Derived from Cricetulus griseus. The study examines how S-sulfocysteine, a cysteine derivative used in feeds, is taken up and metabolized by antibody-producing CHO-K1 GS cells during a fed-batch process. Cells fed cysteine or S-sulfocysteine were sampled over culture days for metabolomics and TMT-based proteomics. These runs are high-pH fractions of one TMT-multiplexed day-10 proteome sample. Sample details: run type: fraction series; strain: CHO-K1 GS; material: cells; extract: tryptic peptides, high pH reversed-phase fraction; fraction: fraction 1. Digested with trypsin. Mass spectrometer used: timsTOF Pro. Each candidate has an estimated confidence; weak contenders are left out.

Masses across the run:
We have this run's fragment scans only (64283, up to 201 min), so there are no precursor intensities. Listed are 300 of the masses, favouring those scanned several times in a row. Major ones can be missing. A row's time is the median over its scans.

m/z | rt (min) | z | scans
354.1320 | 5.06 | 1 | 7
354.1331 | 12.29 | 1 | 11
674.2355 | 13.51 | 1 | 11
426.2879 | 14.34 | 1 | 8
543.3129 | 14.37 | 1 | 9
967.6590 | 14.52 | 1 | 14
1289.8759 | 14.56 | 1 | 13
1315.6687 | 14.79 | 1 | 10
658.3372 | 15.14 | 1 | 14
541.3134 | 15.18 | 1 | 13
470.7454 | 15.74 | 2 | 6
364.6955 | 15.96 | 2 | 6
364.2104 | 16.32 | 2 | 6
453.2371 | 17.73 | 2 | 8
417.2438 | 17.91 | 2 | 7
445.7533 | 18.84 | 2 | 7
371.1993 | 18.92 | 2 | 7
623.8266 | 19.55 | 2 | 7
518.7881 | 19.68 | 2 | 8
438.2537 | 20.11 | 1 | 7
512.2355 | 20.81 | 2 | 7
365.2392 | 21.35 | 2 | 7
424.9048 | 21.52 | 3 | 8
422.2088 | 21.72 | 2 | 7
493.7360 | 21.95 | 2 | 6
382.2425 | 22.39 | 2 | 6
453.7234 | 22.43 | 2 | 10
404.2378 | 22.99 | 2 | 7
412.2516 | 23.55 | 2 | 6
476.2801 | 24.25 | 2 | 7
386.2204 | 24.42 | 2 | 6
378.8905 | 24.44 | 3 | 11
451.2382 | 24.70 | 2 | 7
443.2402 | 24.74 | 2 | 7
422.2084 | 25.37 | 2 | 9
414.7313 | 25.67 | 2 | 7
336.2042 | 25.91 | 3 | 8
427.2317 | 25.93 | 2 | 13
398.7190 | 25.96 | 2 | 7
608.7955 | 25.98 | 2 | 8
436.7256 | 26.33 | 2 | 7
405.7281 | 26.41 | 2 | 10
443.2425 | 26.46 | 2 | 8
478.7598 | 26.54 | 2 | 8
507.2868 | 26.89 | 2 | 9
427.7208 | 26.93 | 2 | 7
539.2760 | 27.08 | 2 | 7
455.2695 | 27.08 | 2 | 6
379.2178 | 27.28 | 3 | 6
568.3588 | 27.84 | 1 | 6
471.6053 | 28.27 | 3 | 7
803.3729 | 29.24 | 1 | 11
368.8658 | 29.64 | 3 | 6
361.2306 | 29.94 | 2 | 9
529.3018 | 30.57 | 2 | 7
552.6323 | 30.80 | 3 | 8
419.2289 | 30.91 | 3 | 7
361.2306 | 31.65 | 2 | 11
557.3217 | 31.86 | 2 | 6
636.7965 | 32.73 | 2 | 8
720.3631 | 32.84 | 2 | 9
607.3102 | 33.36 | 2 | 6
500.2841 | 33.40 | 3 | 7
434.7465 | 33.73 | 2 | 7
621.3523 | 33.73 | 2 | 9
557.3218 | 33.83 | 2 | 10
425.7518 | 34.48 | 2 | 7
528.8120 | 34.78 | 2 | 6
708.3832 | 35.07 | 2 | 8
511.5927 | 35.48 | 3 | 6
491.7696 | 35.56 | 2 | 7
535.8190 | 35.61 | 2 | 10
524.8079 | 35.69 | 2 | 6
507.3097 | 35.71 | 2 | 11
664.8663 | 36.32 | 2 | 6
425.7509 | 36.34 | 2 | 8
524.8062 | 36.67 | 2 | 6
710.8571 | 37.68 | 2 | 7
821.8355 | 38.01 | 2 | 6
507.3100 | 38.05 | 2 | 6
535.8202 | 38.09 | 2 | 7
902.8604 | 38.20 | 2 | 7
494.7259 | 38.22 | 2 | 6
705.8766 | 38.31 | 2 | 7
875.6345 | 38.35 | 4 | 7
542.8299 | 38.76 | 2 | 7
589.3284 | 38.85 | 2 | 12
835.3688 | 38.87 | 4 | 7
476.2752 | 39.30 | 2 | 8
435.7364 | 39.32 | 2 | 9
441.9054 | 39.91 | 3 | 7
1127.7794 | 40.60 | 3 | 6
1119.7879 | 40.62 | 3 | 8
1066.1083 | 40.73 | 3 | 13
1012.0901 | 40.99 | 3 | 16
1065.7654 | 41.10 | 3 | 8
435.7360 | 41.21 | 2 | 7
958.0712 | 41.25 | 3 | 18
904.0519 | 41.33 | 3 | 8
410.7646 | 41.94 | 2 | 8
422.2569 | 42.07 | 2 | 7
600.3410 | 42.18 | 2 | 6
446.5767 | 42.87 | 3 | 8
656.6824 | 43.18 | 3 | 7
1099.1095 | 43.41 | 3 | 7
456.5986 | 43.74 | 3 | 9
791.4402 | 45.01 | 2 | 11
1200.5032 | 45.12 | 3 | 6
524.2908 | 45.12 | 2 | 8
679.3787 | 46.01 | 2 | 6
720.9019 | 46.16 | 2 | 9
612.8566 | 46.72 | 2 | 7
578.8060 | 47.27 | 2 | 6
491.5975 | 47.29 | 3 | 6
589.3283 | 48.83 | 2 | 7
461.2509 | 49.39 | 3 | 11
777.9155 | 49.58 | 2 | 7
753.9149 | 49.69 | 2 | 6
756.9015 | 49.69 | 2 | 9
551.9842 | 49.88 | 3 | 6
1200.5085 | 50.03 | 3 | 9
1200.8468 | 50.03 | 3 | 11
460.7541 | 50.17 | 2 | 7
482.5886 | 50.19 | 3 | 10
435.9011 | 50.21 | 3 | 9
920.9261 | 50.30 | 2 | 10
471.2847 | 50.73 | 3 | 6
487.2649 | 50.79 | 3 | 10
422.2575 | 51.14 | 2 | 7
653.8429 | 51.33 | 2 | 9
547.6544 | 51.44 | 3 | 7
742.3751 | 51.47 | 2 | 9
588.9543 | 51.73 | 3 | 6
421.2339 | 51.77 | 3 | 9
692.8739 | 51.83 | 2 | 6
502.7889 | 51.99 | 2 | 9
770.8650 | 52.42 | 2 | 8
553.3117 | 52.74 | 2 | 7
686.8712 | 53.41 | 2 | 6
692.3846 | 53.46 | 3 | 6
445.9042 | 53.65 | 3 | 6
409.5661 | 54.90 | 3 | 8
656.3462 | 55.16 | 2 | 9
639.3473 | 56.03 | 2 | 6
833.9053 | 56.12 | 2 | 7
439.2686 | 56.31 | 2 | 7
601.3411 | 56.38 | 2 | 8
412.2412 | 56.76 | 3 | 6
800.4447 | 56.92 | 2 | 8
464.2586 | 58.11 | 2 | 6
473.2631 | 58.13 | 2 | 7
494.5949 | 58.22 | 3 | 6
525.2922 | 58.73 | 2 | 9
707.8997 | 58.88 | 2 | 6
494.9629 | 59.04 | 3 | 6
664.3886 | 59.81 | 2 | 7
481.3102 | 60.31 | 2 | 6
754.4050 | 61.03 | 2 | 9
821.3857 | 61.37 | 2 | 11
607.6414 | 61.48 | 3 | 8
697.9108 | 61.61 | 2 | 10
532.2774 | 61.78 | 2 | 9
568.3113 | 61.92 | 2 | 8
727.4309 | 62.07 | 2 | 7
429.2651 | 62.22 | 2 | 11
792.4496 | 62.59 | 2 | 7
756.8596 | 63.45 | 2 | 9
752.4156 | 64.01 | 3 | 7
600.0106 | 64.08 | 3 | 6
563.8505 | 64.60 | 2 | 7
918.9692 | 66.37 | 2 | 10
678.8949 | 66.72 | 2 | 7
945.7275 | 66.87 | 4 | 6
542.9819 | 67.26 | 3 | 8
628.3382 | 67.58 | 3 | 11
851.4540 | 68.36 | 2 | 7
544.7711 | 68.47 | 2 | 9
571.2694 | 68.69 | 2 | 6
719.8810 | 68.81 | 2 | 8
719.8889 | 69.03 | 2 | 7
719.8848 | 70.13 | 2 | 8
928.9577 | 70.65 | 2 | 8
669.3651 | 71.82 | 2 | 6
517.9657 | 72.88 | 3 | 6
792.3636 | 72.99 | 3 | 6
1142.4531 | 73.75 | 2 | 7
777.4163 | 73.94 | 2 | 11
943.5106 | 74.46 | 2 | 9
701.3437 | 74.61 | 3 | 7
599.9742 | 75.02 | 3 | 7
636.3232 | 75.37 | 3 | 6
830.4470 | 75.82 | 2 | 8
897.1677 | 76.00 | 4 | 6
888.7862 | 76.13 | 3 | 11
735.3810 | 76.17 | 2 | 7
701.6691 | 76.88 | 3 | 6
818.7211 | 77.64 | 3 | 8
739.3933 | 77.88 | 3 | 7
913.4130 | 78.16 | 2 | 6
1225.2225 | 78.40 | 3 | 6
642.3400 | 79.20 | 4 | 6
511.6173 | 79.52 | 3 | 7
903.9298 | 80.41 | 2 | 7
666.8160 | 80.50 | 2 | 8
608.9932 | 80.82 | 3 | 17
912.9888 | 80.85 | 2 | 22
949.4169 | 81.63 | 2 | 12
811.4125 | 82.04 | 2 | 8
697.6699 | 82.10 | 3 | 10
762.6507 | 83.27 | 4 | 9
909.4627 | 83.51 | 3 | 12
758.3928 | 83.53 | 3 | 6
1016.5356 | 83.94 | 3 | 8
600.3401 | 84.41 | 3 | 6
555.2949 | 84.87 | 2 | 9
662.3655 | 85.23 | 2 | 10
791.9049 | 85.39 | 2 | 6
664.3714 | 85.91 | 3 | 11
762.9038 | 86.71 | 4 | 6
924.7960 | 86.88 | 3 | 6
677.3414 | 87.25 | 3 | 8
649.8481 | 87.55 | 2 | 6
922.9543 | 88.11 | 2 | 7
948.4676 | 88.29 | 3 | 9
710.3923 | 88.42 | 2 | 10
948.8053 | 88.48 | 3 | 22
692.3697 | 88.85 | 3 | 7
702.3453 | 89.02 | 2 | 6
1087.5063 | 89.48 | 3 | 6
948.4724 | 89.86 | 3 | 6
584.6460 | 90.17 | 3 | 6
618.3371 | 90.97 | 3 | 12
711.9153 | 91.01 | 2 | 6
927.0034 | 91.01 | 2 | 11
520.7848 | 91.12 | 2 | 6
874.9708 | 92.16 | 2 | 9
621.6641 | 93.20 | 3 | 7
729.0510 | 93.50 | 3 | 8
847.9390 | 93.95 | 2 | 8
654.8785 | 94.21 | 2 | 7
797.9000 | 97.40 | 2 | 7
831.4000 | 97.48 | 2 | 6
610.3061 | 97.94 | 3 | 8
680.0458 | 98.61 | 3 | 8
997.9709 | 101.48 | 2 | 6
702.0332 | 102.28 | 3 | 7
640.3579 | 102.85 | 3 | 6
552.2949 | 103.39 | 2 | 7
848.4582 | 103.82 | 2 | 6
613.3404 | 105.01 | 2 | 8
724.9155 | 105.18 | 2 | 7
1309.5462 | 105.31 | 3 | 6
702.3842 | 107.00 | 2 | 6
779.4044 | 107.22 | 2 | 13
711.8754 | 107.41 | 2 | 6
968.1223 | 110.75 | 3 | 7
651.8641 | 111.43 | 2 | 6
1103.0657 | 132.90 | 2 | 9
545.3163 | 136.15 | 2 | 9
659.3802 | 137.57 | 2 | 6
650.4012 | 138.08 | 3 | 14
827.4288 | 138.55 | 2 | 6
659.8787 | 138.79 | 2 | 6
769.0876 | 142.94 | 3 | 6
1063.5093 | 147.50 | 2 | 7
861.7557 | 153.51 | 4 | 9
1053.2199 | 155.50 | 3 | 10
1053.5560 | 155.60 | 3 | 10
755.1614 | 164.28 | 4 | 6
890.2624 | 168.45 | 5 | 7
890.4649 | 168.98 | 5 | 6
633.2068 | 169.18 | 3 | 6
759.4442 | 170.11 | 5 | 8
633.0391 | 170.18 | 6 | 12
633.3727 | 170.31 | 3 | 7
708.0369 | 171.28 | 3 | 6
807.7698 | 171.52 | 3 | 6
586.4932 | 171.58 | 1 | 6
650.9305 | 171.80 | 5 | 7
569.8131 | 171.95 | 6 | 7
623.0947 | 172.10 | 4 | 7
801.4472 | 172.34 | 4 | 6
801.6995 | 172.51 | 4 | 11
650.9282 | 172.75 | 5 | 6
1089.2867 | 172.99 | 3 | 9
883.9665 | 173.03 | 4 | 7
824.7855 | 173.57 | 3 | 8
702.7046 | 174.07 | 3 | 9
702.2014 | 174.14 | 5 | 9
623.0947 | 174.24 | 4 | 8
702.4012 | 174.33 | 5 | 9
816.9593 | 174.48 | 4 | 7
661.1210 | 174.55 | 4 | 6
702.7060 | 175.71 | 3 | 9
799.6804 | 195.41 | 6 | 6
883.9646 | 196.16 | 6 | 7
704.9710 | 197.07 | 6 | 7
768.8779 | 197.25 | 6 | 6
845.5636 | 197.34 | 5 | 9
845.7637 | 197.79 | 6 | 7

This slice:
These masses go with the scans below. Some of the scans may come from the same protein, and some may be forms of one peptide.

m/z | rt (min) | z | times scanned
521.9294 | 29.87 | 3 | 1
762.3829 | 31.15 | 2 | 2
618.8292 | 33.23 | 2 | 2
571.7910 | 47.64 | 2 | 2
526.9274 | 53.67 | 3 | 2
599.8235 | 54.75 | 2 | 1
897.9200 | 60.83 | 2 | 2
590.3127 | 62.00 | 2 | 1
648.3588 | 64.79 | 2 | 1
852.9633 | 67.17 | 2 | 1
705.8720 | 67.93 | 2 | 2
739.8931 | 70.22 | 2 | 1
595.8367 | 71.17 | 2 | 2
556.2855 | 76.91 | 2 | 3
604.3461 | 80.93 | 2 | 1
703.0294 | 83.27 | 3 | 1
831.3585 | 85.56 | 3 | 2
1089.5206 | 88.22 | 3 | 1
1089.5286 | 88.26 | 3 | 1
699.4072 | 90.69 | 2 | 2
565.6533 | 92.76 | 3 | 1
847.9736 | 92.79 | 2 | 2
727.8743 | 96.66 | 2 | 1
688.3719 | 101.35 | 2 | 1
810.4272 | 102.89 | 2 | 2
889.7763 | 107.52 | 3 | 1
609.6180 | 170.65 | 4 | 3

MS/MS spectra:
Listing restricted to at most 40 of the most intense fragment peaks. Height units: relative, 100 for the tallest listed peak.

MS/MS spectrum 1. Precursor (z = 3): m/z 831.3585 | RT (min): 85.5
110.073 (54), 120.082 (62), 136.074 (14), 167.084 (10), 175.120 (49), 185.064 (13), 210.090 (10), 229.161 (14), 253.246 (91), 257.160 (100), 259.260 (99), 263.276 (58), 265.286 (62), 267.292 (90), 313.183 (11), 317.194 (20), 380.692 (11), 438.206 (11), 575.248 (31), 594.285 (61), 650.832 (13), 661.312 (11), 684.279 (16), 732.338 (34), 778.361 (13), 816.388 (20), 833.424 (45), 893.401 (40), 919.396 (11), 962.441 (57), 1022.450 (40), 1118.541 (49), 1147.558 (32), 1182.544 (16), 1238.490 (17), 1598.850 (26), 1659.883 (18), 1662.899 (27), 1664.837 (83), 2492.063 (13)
Peak assignments: 175.120 y1 +R | 661.312 y5 | 732.338 y6 +A | 1182.544 y10 | 594.285 b2 +(+304.21)-EC(+57.02) | 778.361 b4 +PS | 893.401 b5 +D | 1022.450 b6 +E | 1118.541 y10-64 | 2492.063 p | 110.073 imm. H | 120.082 imm. F
ID: (+304.21)-EC(+57.02)PSDEC(+57.02)GAGVFM(+15.99)ASHFDR (confidence 0.90)

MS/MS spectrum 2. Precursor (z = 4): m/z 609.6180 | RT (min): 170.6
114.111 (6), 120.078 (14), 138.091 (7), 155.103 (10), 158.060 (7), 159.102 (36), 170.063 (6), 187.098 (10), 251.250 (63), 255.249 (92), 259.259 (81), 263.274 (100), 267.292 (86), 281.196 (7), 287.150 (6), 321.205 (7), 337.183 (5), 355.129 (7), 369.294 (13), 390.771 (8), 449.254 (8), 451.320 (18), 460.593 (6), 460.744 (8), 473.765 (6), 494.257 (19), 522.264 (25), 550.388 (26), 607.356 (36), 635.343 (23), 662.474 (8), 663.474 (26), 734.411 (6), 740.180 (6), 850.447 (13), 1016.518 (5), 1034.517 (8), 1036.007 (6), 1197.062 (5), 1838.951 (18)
Peak assignments: 451.320 y1 +K(+304.21) | 550.388 y2 +V | 663.474 y3 +I | 522.264 b2 +(+304.21)-GC(+57.02) | 635.343 b3 +I | 734.411 b4 +V | 1034.517 b7 +DAN | 1016.518 b7-18 | 607.356 a3
ID: (+304.21)-GC(+57.02)IVDANLSVLNLVIVK(+304.21) (confidence 0.90)

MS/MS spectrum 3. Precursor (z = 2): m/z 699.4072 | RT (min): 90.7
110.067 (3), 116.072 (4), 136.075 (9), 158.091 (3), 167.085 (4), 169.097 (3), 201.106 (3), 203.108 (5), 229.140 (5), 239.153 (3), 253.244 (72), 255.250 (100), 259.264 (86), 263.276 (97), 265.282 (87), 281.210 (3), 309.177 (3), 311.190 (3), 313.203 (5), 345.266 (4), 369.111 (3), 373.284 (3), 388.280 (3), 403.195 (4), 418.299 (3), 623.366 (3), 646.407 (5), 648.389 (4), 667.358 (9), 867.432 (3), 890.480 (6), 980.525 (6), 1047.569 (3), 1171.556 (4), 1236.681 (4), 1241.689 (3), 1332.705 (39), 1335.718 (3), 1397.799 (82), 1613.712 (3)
Peak assignments: 623.366 y3 +DGK(+304.21) | 867.432 y5 +DE | 980.525 y6 +L | 418.299 b1 +(+304.21)-L | 646.407 b3 +LD | 890.480 b5 +ED
ID: (+304.21)-LLDEDGK(+304.21) (confidence 0.90)

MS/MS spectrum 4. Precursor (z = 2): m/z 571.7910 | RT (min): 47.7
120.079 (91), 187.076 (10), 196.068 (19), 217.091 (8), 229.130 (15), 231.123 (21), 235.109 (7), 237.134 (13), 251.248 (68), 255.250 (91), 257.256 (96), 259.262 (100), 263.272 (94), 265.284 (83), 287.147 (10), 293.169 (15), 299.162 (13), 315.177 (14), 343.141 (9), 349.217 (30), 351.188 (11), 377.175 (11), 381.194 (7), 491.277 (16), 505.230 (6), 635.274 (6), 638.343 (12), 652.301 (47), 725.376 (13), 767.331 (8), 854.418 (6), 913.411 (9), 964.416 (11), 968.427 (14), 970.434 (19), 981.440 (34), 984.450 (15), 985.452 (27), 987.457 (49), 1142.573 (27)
Peak assignments: 505.230 y4 | 652.301 y5 +F | 767.331 y6 +D | 491.277 b2 +(+304.21)-AD | 638.343 b3 +F | 725.376 b4 +S | 854.418 b5 +E | 635.274 y5-17 | 1142.573 p | 120.079 imm. F
ID: (+304.21)-ADFSENR (confidence 0.99)

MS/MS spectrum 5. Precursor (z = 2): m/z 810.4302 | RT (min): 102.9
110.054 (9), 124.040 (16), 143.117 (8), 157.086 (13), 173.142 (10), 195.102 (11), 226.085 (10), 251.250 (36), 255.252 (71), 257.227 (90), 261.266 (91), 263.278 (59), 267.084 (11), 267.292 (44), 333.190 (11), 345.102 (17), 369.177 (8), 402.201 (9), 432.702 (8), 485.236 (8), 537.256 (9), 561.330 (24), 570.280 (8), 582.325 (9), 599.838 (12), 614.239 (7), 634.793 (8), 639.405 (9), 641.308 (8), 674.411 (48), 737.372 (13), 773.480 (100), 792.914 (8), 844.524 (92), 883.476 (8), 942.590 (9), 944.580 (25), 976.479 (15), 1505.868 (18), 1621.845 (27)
Peak assignments: 561.330 b3 +(+304.21)-QGA | 674.411 b4 +I | 773.480 b5 +V | 844.524 b6 +A
ID: (+304.21)-QGAIVAVTGDGVND (confidence 0.40) / other (confidence 0.60)

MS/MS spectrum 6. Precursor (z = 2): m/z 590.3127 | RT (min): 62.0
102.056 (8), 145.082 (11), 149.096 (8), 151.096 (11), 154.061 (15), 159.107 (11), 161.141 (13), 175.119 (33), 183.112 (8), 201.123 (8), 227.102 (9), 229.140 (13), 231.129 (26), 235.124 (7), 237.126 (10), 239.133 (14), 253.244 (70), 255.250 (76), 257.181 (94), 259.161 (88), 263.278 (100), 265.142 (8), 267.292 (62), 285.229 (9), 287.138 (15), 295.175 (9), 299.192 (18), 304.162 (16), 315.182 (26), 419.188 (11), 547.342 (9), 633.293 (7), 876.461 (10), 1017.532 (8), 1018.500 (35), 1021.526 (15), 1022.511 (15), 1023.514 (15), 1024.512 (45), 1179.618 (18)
Peak assignments: 175.119 y1 +R | 304.162 y2 +E | 419.188 y3 +D | 547.342 b2 +(+304.21)-IE | 876.461 b5 +VDD | 287.138 y2-17 | 1179.618 p | 102.056 imm. E
ID: (+304.21)-IEVDDER (confidence 0.65) / other (confidence 0.35)

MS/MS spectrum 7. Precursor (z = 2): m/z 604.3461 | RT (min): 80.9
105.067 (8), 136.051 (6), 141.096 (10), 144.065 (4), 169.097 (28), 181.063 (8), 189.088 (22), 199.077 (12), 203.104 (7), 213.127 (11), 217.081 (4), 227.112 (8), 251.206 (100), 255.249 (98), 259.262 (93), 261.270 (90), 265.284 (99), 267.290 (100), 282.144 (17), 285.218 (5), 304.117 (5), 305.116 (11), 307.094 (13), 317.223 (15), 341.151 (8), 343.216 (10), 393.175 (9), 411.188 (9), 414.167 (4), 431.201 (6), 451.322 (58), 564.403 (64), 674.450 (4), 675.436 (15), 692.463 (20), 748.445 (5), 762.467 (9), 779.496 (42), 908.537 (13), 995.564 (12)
Peak assignments: 451.322 y1 +K(+304.21) | 564.403 y2 +L | 692.463 y3 +Q | 779.496 y4 +S | 908.537 y5 +E | 995.564 y6 +S | 213.127 b2 +(+42.01)-AV | 674.450 y3-18 | 675.436 y3-17 | 762.467 y4-17 | 282.144 b3-18 | 411.188 b4-18
ID: (+42.01)-AVSESQLK(+304.21) (confidence 0.99)

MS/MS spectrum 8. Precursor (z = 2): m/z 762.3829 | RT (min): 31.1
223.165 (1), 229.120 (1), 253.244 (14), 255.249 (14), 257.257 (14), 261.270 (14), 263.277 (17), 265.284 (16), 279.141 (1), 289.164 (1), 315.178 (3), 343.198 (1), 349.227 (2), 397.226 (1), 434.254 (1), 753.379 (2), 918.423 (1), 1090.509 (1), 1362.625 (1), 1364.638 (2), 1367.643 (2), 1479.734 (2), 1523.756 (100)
Peak assignments: 918.423 y10 | 1090.509 y12 +TA | 434.254 b1 +(+304.21)-E | 753.379 p-18^2 | 1523.756 p
ID: (+304.21)-ETAGTSGSAPEGR (confidence 0.60) / other (confidence 0.40)

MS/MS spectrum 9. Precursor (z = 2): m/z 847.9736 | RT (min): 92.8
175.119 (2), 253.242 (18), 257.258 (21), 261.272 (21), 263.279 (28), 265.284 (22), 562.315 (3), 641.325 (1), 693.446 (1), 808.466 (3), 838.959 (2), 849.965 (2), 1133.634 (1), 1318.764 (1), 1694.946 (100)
Peak assignments: 693.446 y3 +ELK(+304.21) | 808.466 y4 +D | 1133.634 y7 +PLD | 562.315 b2 +(+304.21)-EQ | 838.959 p-18^2 | 1694.946 p
ID: (+304.21)-EQPLDDELK(+304.21) (confidence 0.90)

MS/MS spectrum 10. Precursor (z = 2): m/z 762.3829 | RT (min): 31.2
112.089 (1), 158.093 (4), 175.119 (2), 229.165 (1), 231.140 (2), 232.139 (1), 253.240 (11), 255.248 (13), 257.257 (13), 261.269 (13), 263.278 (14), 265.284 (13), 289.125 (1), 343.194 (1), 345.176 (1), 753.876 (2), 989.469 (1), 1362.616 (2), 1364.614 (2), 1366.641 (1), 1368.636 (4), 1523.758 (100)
Peak assignments: 175.119 y1 +R | 232.139 y2 +G | 989.469 y11 | 158.093 y1-17 | 753.876 p-17^2 | 1523.758 p
ID: (+304.21)-ETAGTSGSAPEGR (confidence 0.90)

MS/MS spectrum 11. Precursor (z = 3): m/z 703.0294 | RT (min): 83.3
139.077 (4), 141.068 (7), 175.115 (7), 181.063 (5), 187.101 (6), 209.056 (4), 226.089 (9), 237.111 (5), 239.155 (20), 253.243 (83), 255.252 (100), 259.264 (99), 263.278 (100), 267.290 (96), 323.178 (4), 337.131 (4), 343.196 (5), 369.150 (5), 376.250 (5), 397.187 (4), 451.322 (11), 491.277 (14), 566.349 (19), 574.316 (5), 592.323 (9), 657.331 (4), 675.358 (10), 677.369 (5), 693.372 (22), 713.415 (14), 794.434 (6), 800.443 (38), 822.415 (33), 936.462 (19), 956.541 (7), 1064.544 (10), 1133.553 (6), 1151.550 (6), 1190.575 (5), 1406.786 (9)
Peak assignments: 451.322 y1 +K(+304.21) | 566.349 y2 +D | 713.415 y3 +F | 800.443 y4 +S | 956.541 y6 +GV | 376.250 b1 +(+304.21)-A | 491.277 b2 +D | 592.323 b3 +T | 693.372 b4 +T | 822.415 b5 +E | 936.462 b6 +N | 1151.550 b8 +QS | 574.316 b3-18 | 675.358 b4-18 | 1133.553 b8-18 | 1190.575 b9-18
ID: (+304.21)-ADTTENQSGVSFDK(+304.21) (confidence 0.99)

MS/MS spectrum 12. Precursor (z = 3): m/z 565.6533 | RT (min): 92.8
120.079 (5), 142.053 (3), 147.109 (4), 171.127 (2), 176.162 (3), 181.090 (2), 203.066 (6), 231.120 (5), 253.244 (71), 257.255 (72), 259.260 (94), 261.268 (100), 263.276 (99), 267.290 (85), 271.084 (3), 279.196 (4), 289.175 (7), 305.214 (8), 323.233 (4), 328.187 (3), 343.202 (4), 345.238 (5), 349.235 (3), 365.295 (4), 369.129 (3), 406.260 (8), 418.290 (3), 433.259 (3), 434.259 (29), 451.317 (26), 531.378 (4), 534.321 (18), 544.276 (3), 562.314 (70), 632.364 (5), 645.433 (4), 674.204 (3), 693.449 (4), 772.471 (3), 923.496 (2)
Peak assignments: 451.317 y1 +K(+304.21) | 693.449 y3 +EL | 923.496 y5 +DD | 434.259 b1 +(+304.21)-E | 562.314 b2 +Q | 406.260 a1 | 534.321 a2 | 305.214 tag ion
ID: (+304.21)-EQPLDDELK(+304.21) (confidence 0.99)

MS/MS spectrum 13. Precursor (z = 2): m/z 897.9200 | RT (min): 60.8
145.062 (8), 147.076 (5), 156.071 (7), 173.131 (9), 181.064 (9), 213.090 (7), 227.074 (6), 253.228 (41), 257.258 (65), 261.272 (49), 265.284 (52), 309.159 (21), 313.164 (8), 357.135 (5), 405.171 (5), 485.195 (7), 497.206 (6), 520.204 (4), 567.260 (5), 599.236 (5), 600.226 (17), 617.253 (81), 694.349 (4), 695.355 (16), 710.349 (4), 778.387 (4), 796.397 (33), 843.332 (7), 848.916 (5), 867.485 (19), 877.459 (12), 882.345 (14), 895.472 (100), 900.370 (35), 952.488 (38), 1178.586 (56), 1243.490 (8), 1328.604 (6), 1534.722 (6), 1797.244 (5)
Peak assignments: 405.171 y4 | 520.204 y5 +D | 617.253 y6 +P | 900.370 y9 +GPE | 695.355 b4 | 796.397 b5 +T | 895.472 b6 +V | 952.488 b7 +G | 1178.586 b9 +PE | 1534.722 b13 | 599.236 y6-18 | 600.226 y6-17 | 778.387 b5-18 | 877.459 b6-18 | 145.062 int. GS
ID: (+304.21)-TSSDTVGPEPDGSQN (confidence 0.99)

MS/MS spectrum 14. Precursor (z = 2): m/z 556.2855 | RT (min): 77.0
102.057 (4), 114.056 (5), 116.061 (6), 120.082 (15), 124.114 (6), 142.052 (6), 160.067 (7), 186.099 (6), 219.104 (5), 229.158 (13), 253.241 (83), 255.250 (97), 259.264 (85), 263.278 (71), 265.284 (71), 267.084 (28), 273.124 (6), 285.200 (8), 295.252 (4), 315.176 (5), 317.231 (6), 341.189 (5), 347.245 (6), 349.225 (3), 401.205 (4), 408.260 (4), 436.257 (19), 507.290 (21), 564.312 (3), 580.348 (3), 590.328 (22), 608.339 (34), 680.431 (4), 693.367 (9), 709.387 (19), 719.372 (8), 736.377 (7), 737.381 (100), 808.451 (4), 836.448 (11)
Peak assignments: 436.257 b1 +(+304.21)-M | 507.290 b2 +A | 608.339 b3 +T | 737.381 b4 +E | 836.448 b5 +V | 590.328 b3-18 | 719.372 b4-18 | 408.260 a1 | 580.348 a3 | 709.387 a4 | 808.451 a5 | 401.205 int. ATEV
ID: (+304.21)-MATEVAAD (confidence 0.95)

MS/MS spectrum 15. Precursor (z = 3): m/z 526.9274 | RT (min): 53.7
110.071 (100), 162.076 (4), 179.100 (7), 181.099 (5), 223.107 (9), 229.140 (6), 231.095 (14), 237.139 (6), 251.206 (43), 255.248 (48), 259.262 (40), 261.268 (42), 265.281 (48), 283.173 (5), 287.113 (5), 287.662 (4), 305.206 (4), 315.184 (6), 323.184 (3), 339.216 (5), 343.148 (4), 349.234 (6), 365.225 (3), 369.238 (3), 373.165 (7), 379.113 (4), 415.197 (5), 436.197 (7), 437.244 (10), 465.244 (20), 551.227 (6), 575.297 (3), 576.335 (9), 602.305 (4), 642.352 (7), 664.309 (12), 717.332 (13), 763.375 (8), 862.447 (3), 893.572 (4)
Peak assignments: 436.197 y3 +TC(+57.02)R | 551.227 y4 +D | 664.309 y5 +I | 763.375 y6 +V | 862.447 y7 +V | 465.244 b1 +(+304.21)-C(+57.02) | 602.305 b2 +H | 717.332 b3 +D | 110.071 imm. H
ID: (+304.21)-C(+57.02)HDVVIDTC(+57.02)R (confidence 0.99)

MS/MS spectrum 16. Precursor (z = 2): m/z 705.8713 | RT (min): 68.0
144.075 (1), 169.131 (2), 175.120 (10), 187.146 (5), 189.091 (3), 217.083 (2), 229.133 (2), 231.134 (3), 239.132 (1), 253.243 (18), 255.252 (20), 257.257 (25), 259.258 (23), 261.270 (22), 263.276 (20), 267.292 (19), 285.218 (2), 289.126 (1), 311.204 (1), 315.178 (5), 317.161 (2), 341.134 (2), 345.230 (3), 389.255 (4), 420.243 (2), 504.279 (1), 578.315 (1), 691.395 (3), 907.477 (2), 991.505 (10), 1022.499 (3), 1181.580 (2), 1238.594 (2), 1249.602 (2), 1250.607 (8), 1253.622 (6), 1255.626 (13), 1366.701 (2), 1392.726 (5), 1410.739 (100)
Peak assignments: 175.120 y1 +R | 389.255 y3 +TI | 504.279 y4 +D | 317.161 y5^2 +E | 991.505 y9 | 420.243 b1 +(+304.21)-D | 578.315 b3 +GT | 691.395 b4 +I | 907.477 b6 +SE | 1022.499 b7 +D | 1410.739 p
ID: (+304.21)-DGTISEDTIR (confidence 0.90)

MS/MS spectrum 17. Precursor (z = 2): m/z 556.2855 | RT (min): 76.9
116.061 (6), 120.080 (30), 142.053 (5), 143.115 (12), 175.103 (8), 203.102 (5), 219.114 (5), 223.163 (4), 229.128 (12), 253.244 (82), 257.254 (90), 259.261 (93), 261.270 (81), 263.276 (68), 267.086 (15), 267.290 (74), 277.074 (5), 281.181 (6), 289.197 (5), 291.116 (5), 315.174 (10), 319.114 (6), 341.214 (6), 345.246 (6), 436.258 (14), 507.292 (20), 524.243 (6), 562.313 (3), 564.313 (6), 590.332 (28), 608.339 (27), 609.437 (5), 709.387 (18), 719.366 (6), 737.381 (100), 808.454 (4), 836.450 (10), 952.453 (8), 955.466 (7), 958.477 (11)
Same precursor as scan 14 and at about the same time. Recurring here: scan 14's b1, b2, b3, b4 and b5.
Peak assignments: 436.258 b1 +(+304.21)-M | 507.292 b2 +A | 608.339 b3 +T | 737.381 b4 +E | 836.450 b5 +V | 590.332 b3-18 | 719.366 b4-18 | 709.387 a4 | 808.454 a5
ID: (+304.21)-MATEVAAD (confidence 0.98)

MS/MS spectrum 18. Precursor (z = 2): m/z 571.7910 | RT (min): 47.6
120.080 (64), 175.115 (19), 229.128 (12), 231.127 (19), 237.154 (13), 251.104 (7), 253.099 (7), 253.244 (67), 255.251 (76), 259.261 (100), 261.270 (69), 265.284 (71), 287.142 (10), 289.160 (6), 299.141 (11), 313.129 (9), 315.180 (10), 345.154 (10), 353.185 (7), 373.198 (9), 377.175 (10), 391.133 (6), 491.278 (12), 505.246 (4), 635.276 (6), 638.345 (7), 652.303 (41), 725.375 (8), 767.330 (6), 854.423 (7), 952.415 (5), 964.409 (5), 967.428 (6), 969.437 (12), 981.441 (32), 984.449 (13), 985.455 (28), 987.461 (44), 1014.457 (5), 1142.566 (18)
The same precursor as scan 4 and at about the same time. Recurring here: that scan's b2, b3, b4, b5, y5 and y6.
Peak assignments: 289.160 y2 +NR | 652.303 y5 +FSE | 767.330 y6 +D | 491.278 b2 +(+304.21)-AD | 638.345 b3 +F | 725.375 b4 +S | 854.423 b5 +E | 635.276 y5-17 | 1142.566 p | 120.080 imm. F
ID: (+304.21)-ADFSENR (confidence 0.99)

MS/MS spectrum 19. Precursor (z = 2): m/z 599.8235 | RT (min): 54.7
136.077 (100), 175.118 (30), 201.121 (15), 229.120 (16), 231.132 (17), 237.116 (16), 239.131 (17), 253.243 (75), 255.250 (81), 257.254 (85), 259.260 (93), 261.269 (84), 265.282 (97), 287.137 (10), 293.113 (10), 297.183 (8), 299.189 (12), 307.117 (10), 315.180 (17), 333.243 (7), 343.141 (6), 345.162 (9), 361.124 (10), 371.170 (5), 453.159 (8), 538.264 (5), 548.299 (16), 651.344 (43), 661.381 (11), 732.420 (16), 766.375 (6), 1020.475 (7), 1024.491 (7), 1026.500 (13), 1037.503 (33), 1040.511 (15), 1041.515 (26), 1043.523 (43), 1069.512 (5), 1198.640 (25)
Peak assignments: 175.118 y1 +R | 538.264 y4 +AYE | 651.344 y5 +L | 766.375 y6 +D | 548.299 b2 +(+304.21)-QD | 661.381 b3 +L | 732.420 b4 +A | 287.137 y2-17 | 1198.640 p | 136.077 imm. Y
ID: (+304.21)-QDLAYER (confidence 0.99)

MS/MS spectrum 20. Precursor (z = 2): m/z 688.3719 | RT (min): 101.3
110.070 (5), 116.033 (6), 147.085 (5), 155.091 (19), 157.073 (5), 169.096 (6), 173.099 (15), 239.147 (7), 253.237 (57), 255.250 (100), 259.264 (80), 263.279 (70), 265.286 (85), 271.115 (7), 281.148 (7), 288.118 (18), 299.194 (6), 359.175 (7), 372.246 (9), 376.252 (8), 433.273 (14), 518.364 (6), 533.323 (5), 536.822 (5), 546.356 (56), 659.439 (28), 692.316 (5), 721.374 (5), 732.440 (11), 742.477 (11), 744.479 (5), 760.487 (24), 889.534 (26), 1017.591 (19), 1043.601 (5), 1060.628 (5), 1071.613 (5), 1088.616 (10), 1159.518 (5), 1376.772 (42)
Peak assignments: 288.118 y3 +PGD | 376.252 b1 +(+304.21)-A | 433.273 b2 +G | 546.356 b3 +L | 659.439 b4 +L | 760.487 b5 +T | 889.534 b6 +E | 1017.591 b7 +Q | 1088.616 b8 +A | 116.033 y1-18 | 742.477 b5-18 | 518.364 a3 | 1060.628 a8
ID: (+304.21)-AGLLTEQAPGD (confidence 0.99)

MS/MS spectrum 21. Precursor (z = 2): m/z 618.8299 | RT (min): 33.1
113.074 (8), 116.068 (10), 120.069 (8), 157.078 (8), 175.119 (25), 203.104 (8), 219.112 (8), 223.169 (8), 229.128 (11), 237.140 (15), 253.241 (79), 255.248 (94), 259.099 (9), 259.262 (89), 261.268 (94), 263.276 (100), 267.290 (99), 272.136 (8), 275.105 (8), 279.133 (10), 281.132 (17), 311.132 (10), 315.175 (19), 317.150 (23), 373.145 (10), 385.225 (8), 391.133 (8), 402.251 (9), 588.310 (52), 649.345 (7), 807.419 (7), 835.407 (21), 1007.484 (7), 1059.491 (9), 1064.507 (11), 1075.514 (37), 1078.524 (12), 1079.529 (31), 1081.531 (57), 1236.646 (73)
Peak assignments: 175.119 y1 +R | 402.251 y3 +IN | 588.310 y5 +GE | 649.345 b3 +(+304.21)-TQD | 835.407 b5 +GE | 272.136 y2-17 | 385.225 y3-17 | 807.419 a5 | 1236.646 p
ID: (+304.21)-TQDGEINR (confidence 0.90)

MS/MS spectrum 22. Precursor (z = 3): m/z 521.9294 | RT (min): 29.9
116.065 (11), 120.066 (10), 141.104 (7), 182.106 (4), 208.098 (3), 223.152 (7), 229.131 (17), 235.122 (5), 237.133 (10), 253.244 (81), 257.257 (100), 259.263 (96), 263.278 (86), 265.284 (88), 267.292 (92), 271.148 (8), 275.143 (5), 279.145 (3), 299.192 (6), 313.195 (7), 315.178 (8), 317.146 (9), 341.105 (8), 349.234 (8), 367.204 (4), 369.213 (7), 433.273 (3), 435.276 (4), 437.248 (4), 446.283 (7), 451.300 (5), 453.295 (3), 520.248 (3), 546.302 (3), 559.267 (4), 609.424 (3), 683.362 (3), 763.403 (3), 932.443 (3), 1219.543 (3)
Peak assignments: no assignments
ID: unknown

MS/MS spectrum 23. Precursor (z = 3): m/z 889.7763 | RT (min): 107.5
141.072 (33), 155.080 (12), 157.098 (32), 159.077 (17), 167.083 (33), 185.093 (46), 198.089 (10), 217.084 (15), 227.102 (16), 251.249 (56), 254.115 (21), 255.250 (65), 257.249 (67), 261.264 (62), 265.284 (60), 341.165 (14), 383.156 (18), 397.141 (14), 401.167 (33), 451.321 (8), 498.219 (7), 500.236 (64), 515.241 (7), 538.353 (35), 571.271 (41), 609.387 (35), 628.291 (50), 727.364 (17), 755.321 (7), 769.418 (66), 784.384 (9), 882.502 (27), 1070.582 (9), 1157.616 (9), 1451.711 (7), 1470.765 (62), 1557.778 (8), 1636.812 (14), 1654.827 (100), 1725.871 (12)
Peak assignments: 451.321 y1 +K(+304.21) | 538.353 y2 +S | 609.387 y3 +A | 769.418 y4 +C(+57.02) | 882.502 y5 +L | 1070.582 y7 +ST | 1157.616 y8 +S | 1557.778 y12 | 1654.827 y13 +P | 1725.871 y14 +A | 185.093 b2 +(+42.01)-AA | 401.167 b4 +SE | 500.236 b5 +V | 571.271 b6 +A | 628.291 b7 +G | 727.364 b8 +V | 784.384 b9 +G | 1636.812 y13-18 | 167.083 b2-18 | 254.115 b3-18 | 383.156 b4-18 | 157.098 a2 | 159.077 int. AS | 217.084 int. SE | 498.219 int. PSPSE
ID: (+42.01)-AASEVAGVGASAPSPSESSTLC(+57.02)ASK(+304.21) (confidence 0.99)

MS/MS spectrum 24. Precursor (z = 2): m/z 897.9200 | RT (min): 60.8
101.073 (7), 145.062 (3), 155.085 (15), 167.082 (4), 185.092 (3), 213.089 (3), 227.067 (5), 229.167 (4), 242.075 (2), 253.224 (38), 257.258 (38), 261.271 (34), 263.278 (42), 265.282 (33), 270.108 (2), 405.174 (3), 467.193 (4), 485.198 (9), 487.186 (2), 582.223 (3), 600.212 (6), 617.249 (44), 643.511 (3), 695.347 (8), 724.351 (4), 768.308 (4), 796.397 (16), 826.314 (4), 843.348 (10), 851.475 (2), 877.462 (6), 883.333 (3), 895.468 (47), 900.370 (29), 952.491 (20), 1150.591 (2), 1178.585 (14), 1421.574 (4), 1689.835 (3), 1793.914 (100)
The same precursor as scan 13 and at about the same time. Shared peaks include scan 13's b4, b5, b6, b7, b9, y4, y6 and y9.
Peak assignments: 405.174 y4 | 617.249 y6 +PD | 843.348 y8 +PE | 900.370 y9 +G | 695.347 b4 | 796.397 b5 +T | 895.468 b6 +V | 952.491 b7 +G | 1178.585 b9 +PE | 826.314 y8-17 | 883.333 y9-17 | 877.462 b6-18 | 1150.591 a9 | 270.108 int. PDG | 485.198 int. PDGSQ
ID: (+304.21)-TSSDTVGPEPDGSQN (confidence 0.90)

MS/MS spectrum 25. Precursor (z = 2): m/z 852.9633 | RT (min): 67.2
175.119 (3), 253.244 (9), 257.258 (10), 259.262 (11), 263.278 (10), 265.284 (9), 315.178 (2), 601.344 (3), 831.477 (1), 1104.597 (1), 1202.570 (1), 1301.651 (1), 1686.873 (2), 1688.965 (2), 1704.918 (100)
Peak assignments: 175.119 y1 +R | 601.344 y5 | 1202.570 y11 | 1301.651 y12 +V | 831.477 b5 | 1104.597 b8 +TGD | 1704.918 p
ID: (+304.21)-VVAQETGDQGQLR (confidence 0.90)

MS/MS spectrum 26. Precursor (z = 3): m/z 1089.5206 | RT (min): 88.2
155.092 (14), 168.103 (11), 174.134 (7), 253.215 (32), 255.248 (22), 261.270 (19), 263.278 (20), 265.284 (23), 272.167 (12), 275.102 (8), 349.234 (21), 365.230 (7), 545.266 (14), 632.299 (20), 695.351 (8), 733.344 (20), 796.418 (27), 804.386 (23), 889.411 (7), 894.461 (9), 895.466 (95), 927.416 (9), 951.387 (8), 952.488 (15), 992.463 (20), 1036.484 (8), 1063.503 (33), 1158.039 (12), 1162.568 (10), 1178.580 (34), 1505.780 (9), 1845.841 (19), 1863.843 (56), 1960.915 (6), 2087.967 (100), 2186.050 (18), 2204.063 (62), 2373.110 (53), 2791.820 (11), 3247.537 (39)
Against scan 13, the neutral mass is about 1471.71 Da heavier. The peaks in common include that scan's b4, b6, b7 and b9.
Peak assignments: 272.167 y2 +PR | 545.266 y5 +SGE | 632.299 y6 +S | 733.344 y7 +T | 804.386 y8 +A | 992.463 y10 +ST | 1063.503 y11 +A | 1162.568 y12 +V | 1158.039 y23^2 | 695.351 b4 | 895.466 b6 +TV | 952.488 b7 +G | 1178.580 b9 +PE | 1863.843 b16 | 2204.063 b19 +LQV | 1036.484 y21-17^2 | 1845.841 b16-18 | 2087.967 b18-17 | 2186.050 b19-18
ID: (+304.21)-TSSDTVGPEPDGSQNSLQVASTATSSGEPR (confidence 0.90)

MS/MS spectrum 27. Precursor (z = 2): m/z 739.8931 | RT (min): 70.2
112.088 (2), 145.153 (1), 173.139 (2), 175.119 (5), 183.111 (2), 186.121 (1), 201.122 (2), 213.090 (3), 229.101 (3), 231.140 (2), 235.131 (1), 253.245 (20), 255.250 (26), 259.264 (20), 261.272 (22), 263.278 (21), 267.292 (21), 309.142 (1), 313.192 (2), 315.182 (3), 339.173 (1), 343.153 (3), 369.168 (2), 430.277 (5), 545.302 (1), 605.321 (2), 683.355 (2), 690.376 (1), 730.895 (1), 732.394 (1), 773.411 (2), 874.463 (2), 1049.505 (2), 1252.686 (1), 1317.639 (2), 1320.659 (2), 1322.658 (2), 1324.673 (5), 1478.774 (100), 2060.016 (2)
Peak assignments: 175.119 y1 +R | 430.277 y4 +IAA | 545.302 y5 +D | 773.411 y7 +VE | 874.463 y8 +T | 605.321 b3 +(+304.21)-GNE | 1049.505 b7 | 1478.774 p | 112.088 imm. R-17
ID: (+304.21)-GNETVEDIAAR (confidence 0.85) / other (confidence 0.15)

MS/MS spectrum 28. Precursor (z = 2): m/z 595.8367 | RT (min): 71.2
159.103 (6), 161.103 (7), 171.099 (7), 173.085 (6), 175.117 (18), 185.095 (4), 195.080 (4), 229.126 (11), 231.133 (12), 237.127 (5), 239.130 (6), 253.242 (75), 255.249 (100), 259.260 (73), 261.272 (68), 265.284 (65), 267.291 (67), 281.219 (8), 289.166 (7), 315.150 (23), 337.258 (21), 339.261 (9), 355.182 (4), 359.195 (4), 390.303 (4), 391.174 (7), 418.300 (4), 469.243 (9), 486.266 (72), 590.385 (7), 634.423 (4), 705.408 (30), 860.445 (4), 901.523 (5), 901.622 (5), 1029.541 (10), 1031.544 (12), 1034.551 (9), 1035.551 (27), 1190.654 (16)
Peak assignments: 175.117 y1 +R | 486.266 y4 +PVD | 418.300 b1 +(+304.21)-L | 590.385 b3 +TA | 705.408 b4 +D | 901.523 b6 +PV | 469.243 y4-17 | 390.303 a1
ID: (+304.21)-LTADPVDR (confidence 0.75) / other (confidence 0.25)

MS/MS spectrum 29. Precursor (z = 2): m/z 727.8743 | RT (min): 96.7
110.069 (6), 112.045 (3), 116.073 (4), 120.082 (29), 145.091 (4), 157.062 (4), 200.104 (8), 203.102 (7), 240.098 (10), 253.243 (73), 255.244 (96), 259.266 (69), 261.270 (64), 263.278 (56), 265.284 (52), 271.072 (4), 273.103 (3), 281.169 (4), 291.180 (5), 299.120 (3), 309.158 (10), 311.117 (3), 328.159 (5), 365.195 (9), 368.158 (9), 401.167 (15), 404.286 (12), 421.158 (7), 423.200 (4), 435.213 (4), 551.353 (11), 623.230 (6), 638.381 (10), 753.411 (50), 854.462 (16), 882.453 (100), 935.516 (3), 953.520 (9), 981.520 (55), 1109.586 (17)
Peak assignments: 404.286 b1 +(+304.21)-V | 551.353 b2 +F | 638.381 b3 +S | 753.411 b4 +D | 882.453 b5 +E | 981.520 b6 +V | 1109.586 b7 +Q | 200.104 y2-18 | 328.159 y3-18 | 854.462 a5 | 120.082 imm. F
ID: (+304.21)-VFSDEVQQQA (confidence 0.99)

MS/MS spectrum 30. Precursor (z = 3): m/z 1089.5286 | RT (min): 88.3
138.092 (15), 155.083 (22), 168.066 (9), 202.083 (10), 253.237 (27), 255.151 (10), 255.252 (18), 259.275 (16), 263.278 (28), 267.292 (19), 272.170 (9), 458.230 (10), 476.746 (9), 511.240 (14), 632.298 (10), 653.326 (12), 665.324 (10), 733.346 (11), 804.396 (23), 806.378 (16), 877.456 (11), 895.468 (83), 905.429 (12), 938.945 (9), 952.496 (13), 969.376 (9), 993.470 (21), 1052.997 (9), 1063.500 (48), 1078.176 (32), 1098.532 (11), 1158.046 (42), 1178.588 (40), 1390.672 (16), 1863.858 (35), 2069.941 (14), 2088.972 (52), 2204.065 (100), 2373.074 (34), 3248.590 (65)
Same precursor as scan 26 and at about the same time. Shared peaks include that scan's b16, b19, y2, y6, y7, y8, y11 and y23^2.
Peak assignments: 272.170 y2 +PR | 458.230 y4 +GE | 632.298 y6 +SS | 733.346 y7 +T | 804.396 y8 +A | 905.429 y9 +T | 1063.500 y11 +AS | 938.945 y19^2 | 2088.972 y21 +PD | 1158.046 y23^2 +PE | 895.468 b6 | 952.496 b7 +G | 1178.588 b9 +PE | 1390.672 b11 +PD | 1863.858 b16 | 2204.065 b19 +LQV | 877.456 b6-18 | 155.083 int. GP | 202.083 int. NS
ID: (+304.21)-TSSDTVGPEPDGSQNSLQVASTATSSGEPR (confidence 0.90)

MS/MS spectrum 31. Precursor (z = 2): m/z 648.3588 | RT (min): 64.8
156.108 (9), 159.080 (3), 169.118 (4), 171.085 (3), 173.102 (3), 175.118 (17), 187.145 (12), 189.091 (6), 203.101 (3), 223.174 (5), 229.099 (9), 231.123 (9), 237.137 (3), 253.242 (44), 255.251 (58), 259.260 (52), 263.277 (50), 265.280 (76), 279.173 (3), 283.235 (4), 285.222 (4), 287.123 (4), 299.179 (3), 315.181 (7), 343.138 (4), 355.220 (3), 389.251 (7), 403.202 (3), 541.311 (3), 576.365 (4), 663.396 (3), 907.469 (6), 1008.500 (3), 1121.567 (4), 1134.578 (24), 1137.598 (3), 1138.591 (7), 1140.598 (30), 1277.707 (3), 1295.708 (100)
Relative to scan 16, the neutral mass is about 115.03 Da lighter. The peaks in common include scan 16's y1 and y3. Shifted by that mass: scan 16's b4 to 576.365 (b3 here), b7 to 907.469 (b6 here).
Peak assignments: 175.118 y1 +R | 389.251 y3 +TI | 576.365 b3 +(+304.21)-GTI | 663.396 b4 +S | 907.469 b6 +ED | 1008.500 b7 +T | 1295.708 p
ID: (+304.21)-GTISEDTIR (confidence 0.85) / (+304.21)-GTLSEDTIR (confidence 0.05)

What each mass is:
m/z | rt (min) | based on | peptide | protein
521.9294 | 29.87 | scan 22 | unknown | -
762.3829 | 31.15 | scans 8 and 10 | (+304.21)-ETAGTSGSAPEGR | Vipas39
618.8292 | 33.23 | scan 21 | (+304.21)-TQDGEINR | Rnf214
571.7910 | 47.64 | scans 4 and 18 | (+304.21)-ADFSENR | Gusb
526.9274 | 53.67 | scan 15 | (+304.21)-C(+57.02)HDVVIDTC(+57.02)R | Vipas39
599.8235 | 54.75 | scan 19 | (+304.21)-QDLAYER | Eif3l
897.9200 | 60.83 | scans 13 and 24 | (+304.21)-TSSDTVGPEPDGSQN | Pitpnm1
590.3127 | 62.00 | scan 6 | (+304.21)-IEVDDER (uncertain) | Rps6, if the peptide is right
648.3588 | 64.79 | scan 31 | (+304.21)-GTISEDTIR | Tsg101
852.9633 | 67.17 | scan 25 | (+304.21)-VVAQETGDQGQLR | Gusb
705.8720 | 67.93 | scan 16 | (+304.21)-DGTISEDTIR | Tsg101
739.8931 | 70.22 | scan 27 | (+304.21)-GNETVEDIAAR | Sodium/potassium-transporting ATPase subunit alpha (A0A061IKK9)
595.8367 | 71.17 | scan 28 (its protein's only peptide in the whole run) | (+304.21)-LTADPVDR (uncertain) | Zc3h13, if the peptide is right (rests on one peptide)
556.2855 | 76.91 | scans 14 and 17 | (+304.21)-MATEVAAD | Rps6
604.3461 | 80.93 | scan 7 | (+42.01)-AVSESQLK(+304.21) | Tsg101
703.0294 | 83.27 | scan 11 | (+304.21)-ADTTENQSGVSFDK(+304.21) | Sodium/potassium-transporting ATPase subunit alpha (A0A061IKK9)
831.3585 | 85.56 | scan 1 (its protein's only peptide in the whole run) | (+304.21)-EC(+57.02)PSDEC(+57.02)GAGVFM(+15.99)ASHFDR | Rps27a (rests on one peptide)
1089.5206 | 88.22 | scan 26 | (+304.21)-TSSDTVGPEPDGSQNSLQVASTATSSGEPR | Pitpnm1
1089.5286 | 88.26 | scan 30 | (+304.21)-TSSDTVGPEPDGSQNSLQVASTATSSGEPR | Pitpnm1
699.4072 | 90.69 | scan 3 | (+304.21)-LLDEDGK(+304.21) | Gusb
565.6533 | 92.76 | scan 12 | (+304.21)-EQPLDDELK(+304.21) | Sodium/potassium-transporting ATPase subunit alpha (A0A061IKK9)
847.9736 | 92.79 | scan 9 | (+304.21)-EQPLDDELK(+304.21) | Sodium/potassium-transporting ATPase subunit alpha (A0A061IKK9)
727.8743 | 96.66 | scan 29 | (+304.21)-VFSDEVQQQA | Eif3l
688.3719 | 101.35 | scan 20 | (+304.21)-AGLLTEQAPGD | Vps33b
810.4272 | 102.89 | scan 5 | (+304.21)-QGAIVAVTGDGVND (only a guess) | Sodium/potassium-transporting ATPase subunit alpha (A0A061IKK9), if the peptide is right
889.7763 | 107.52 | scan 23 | (+42.01)-AASEVAGVGASAPSPSESSTLC(+57.02)ASK(+304.21) | Rnf214
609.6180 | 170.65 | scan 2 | (+304.21)-GC(+57.02)IVDANLSVLNLVIVK(+304.21) | Rps6

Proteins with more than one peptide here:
- Scans 2, 14 and 17: 2 peptides of 40S ribosomal protein S6 (Rps6, A0A9J7JG50). These scans cover residues 32-39 and 99-115 of its 249 residues. Scan 6 may belong here too.
- Scans 3, 4, 18 and 25: 3 peptides of Beta-glucuronidase (Gusb, A0A9J7G0H5). These scans cover residues 56-62 and 277-296 of its 676 residues.
- Scans 7, 16 and 31: 3 peptides of Tumor susceptibility gene 101 protein isoform X2 (Tsg101, A0A9J7JLC0). These scans cover residues 2-9 and 219-228 of its 391 residues.
- Scans 9, 11, 12 and 27: 3 peptides of Sodium/potassium-transporting ATPase subunit alpha (H671_1g1941, A0A061IKK9). These scans cover residues 420-433, 547-555 and 657-667 of its 1059 residues. Scan 5 may belong here too.
- Scans 10 and 15: 2 peptides of Spermatogenesis-defective protein 39 homolog (Vipas39, G3H639). These scans cover residues 73-85 and 444-453 of its 491 residues. Scan 8 may belong here too.
- Scans 13, 24, 26 and 30: 2 peptides of Membrane-associated phosphatidylinositol transfer protein 1 (Pitpnm1, G3I3Z0). These scans cover residues 633-662 of its 1244 residues.
- Scans 19 and 29: 2 peptides of Eukaryotic translation initiation factor 3 subunit L (Eif3l, A0A8C2MQ91). These scans cover residues 32-38 and 446-455 of its 564 residues.
- Scans 21 and 23: 2 peptides of RING finger protein 214 (Rnf214, G3IAK3). These scans cover residues 2-26 and 332-339 of its 703 residues.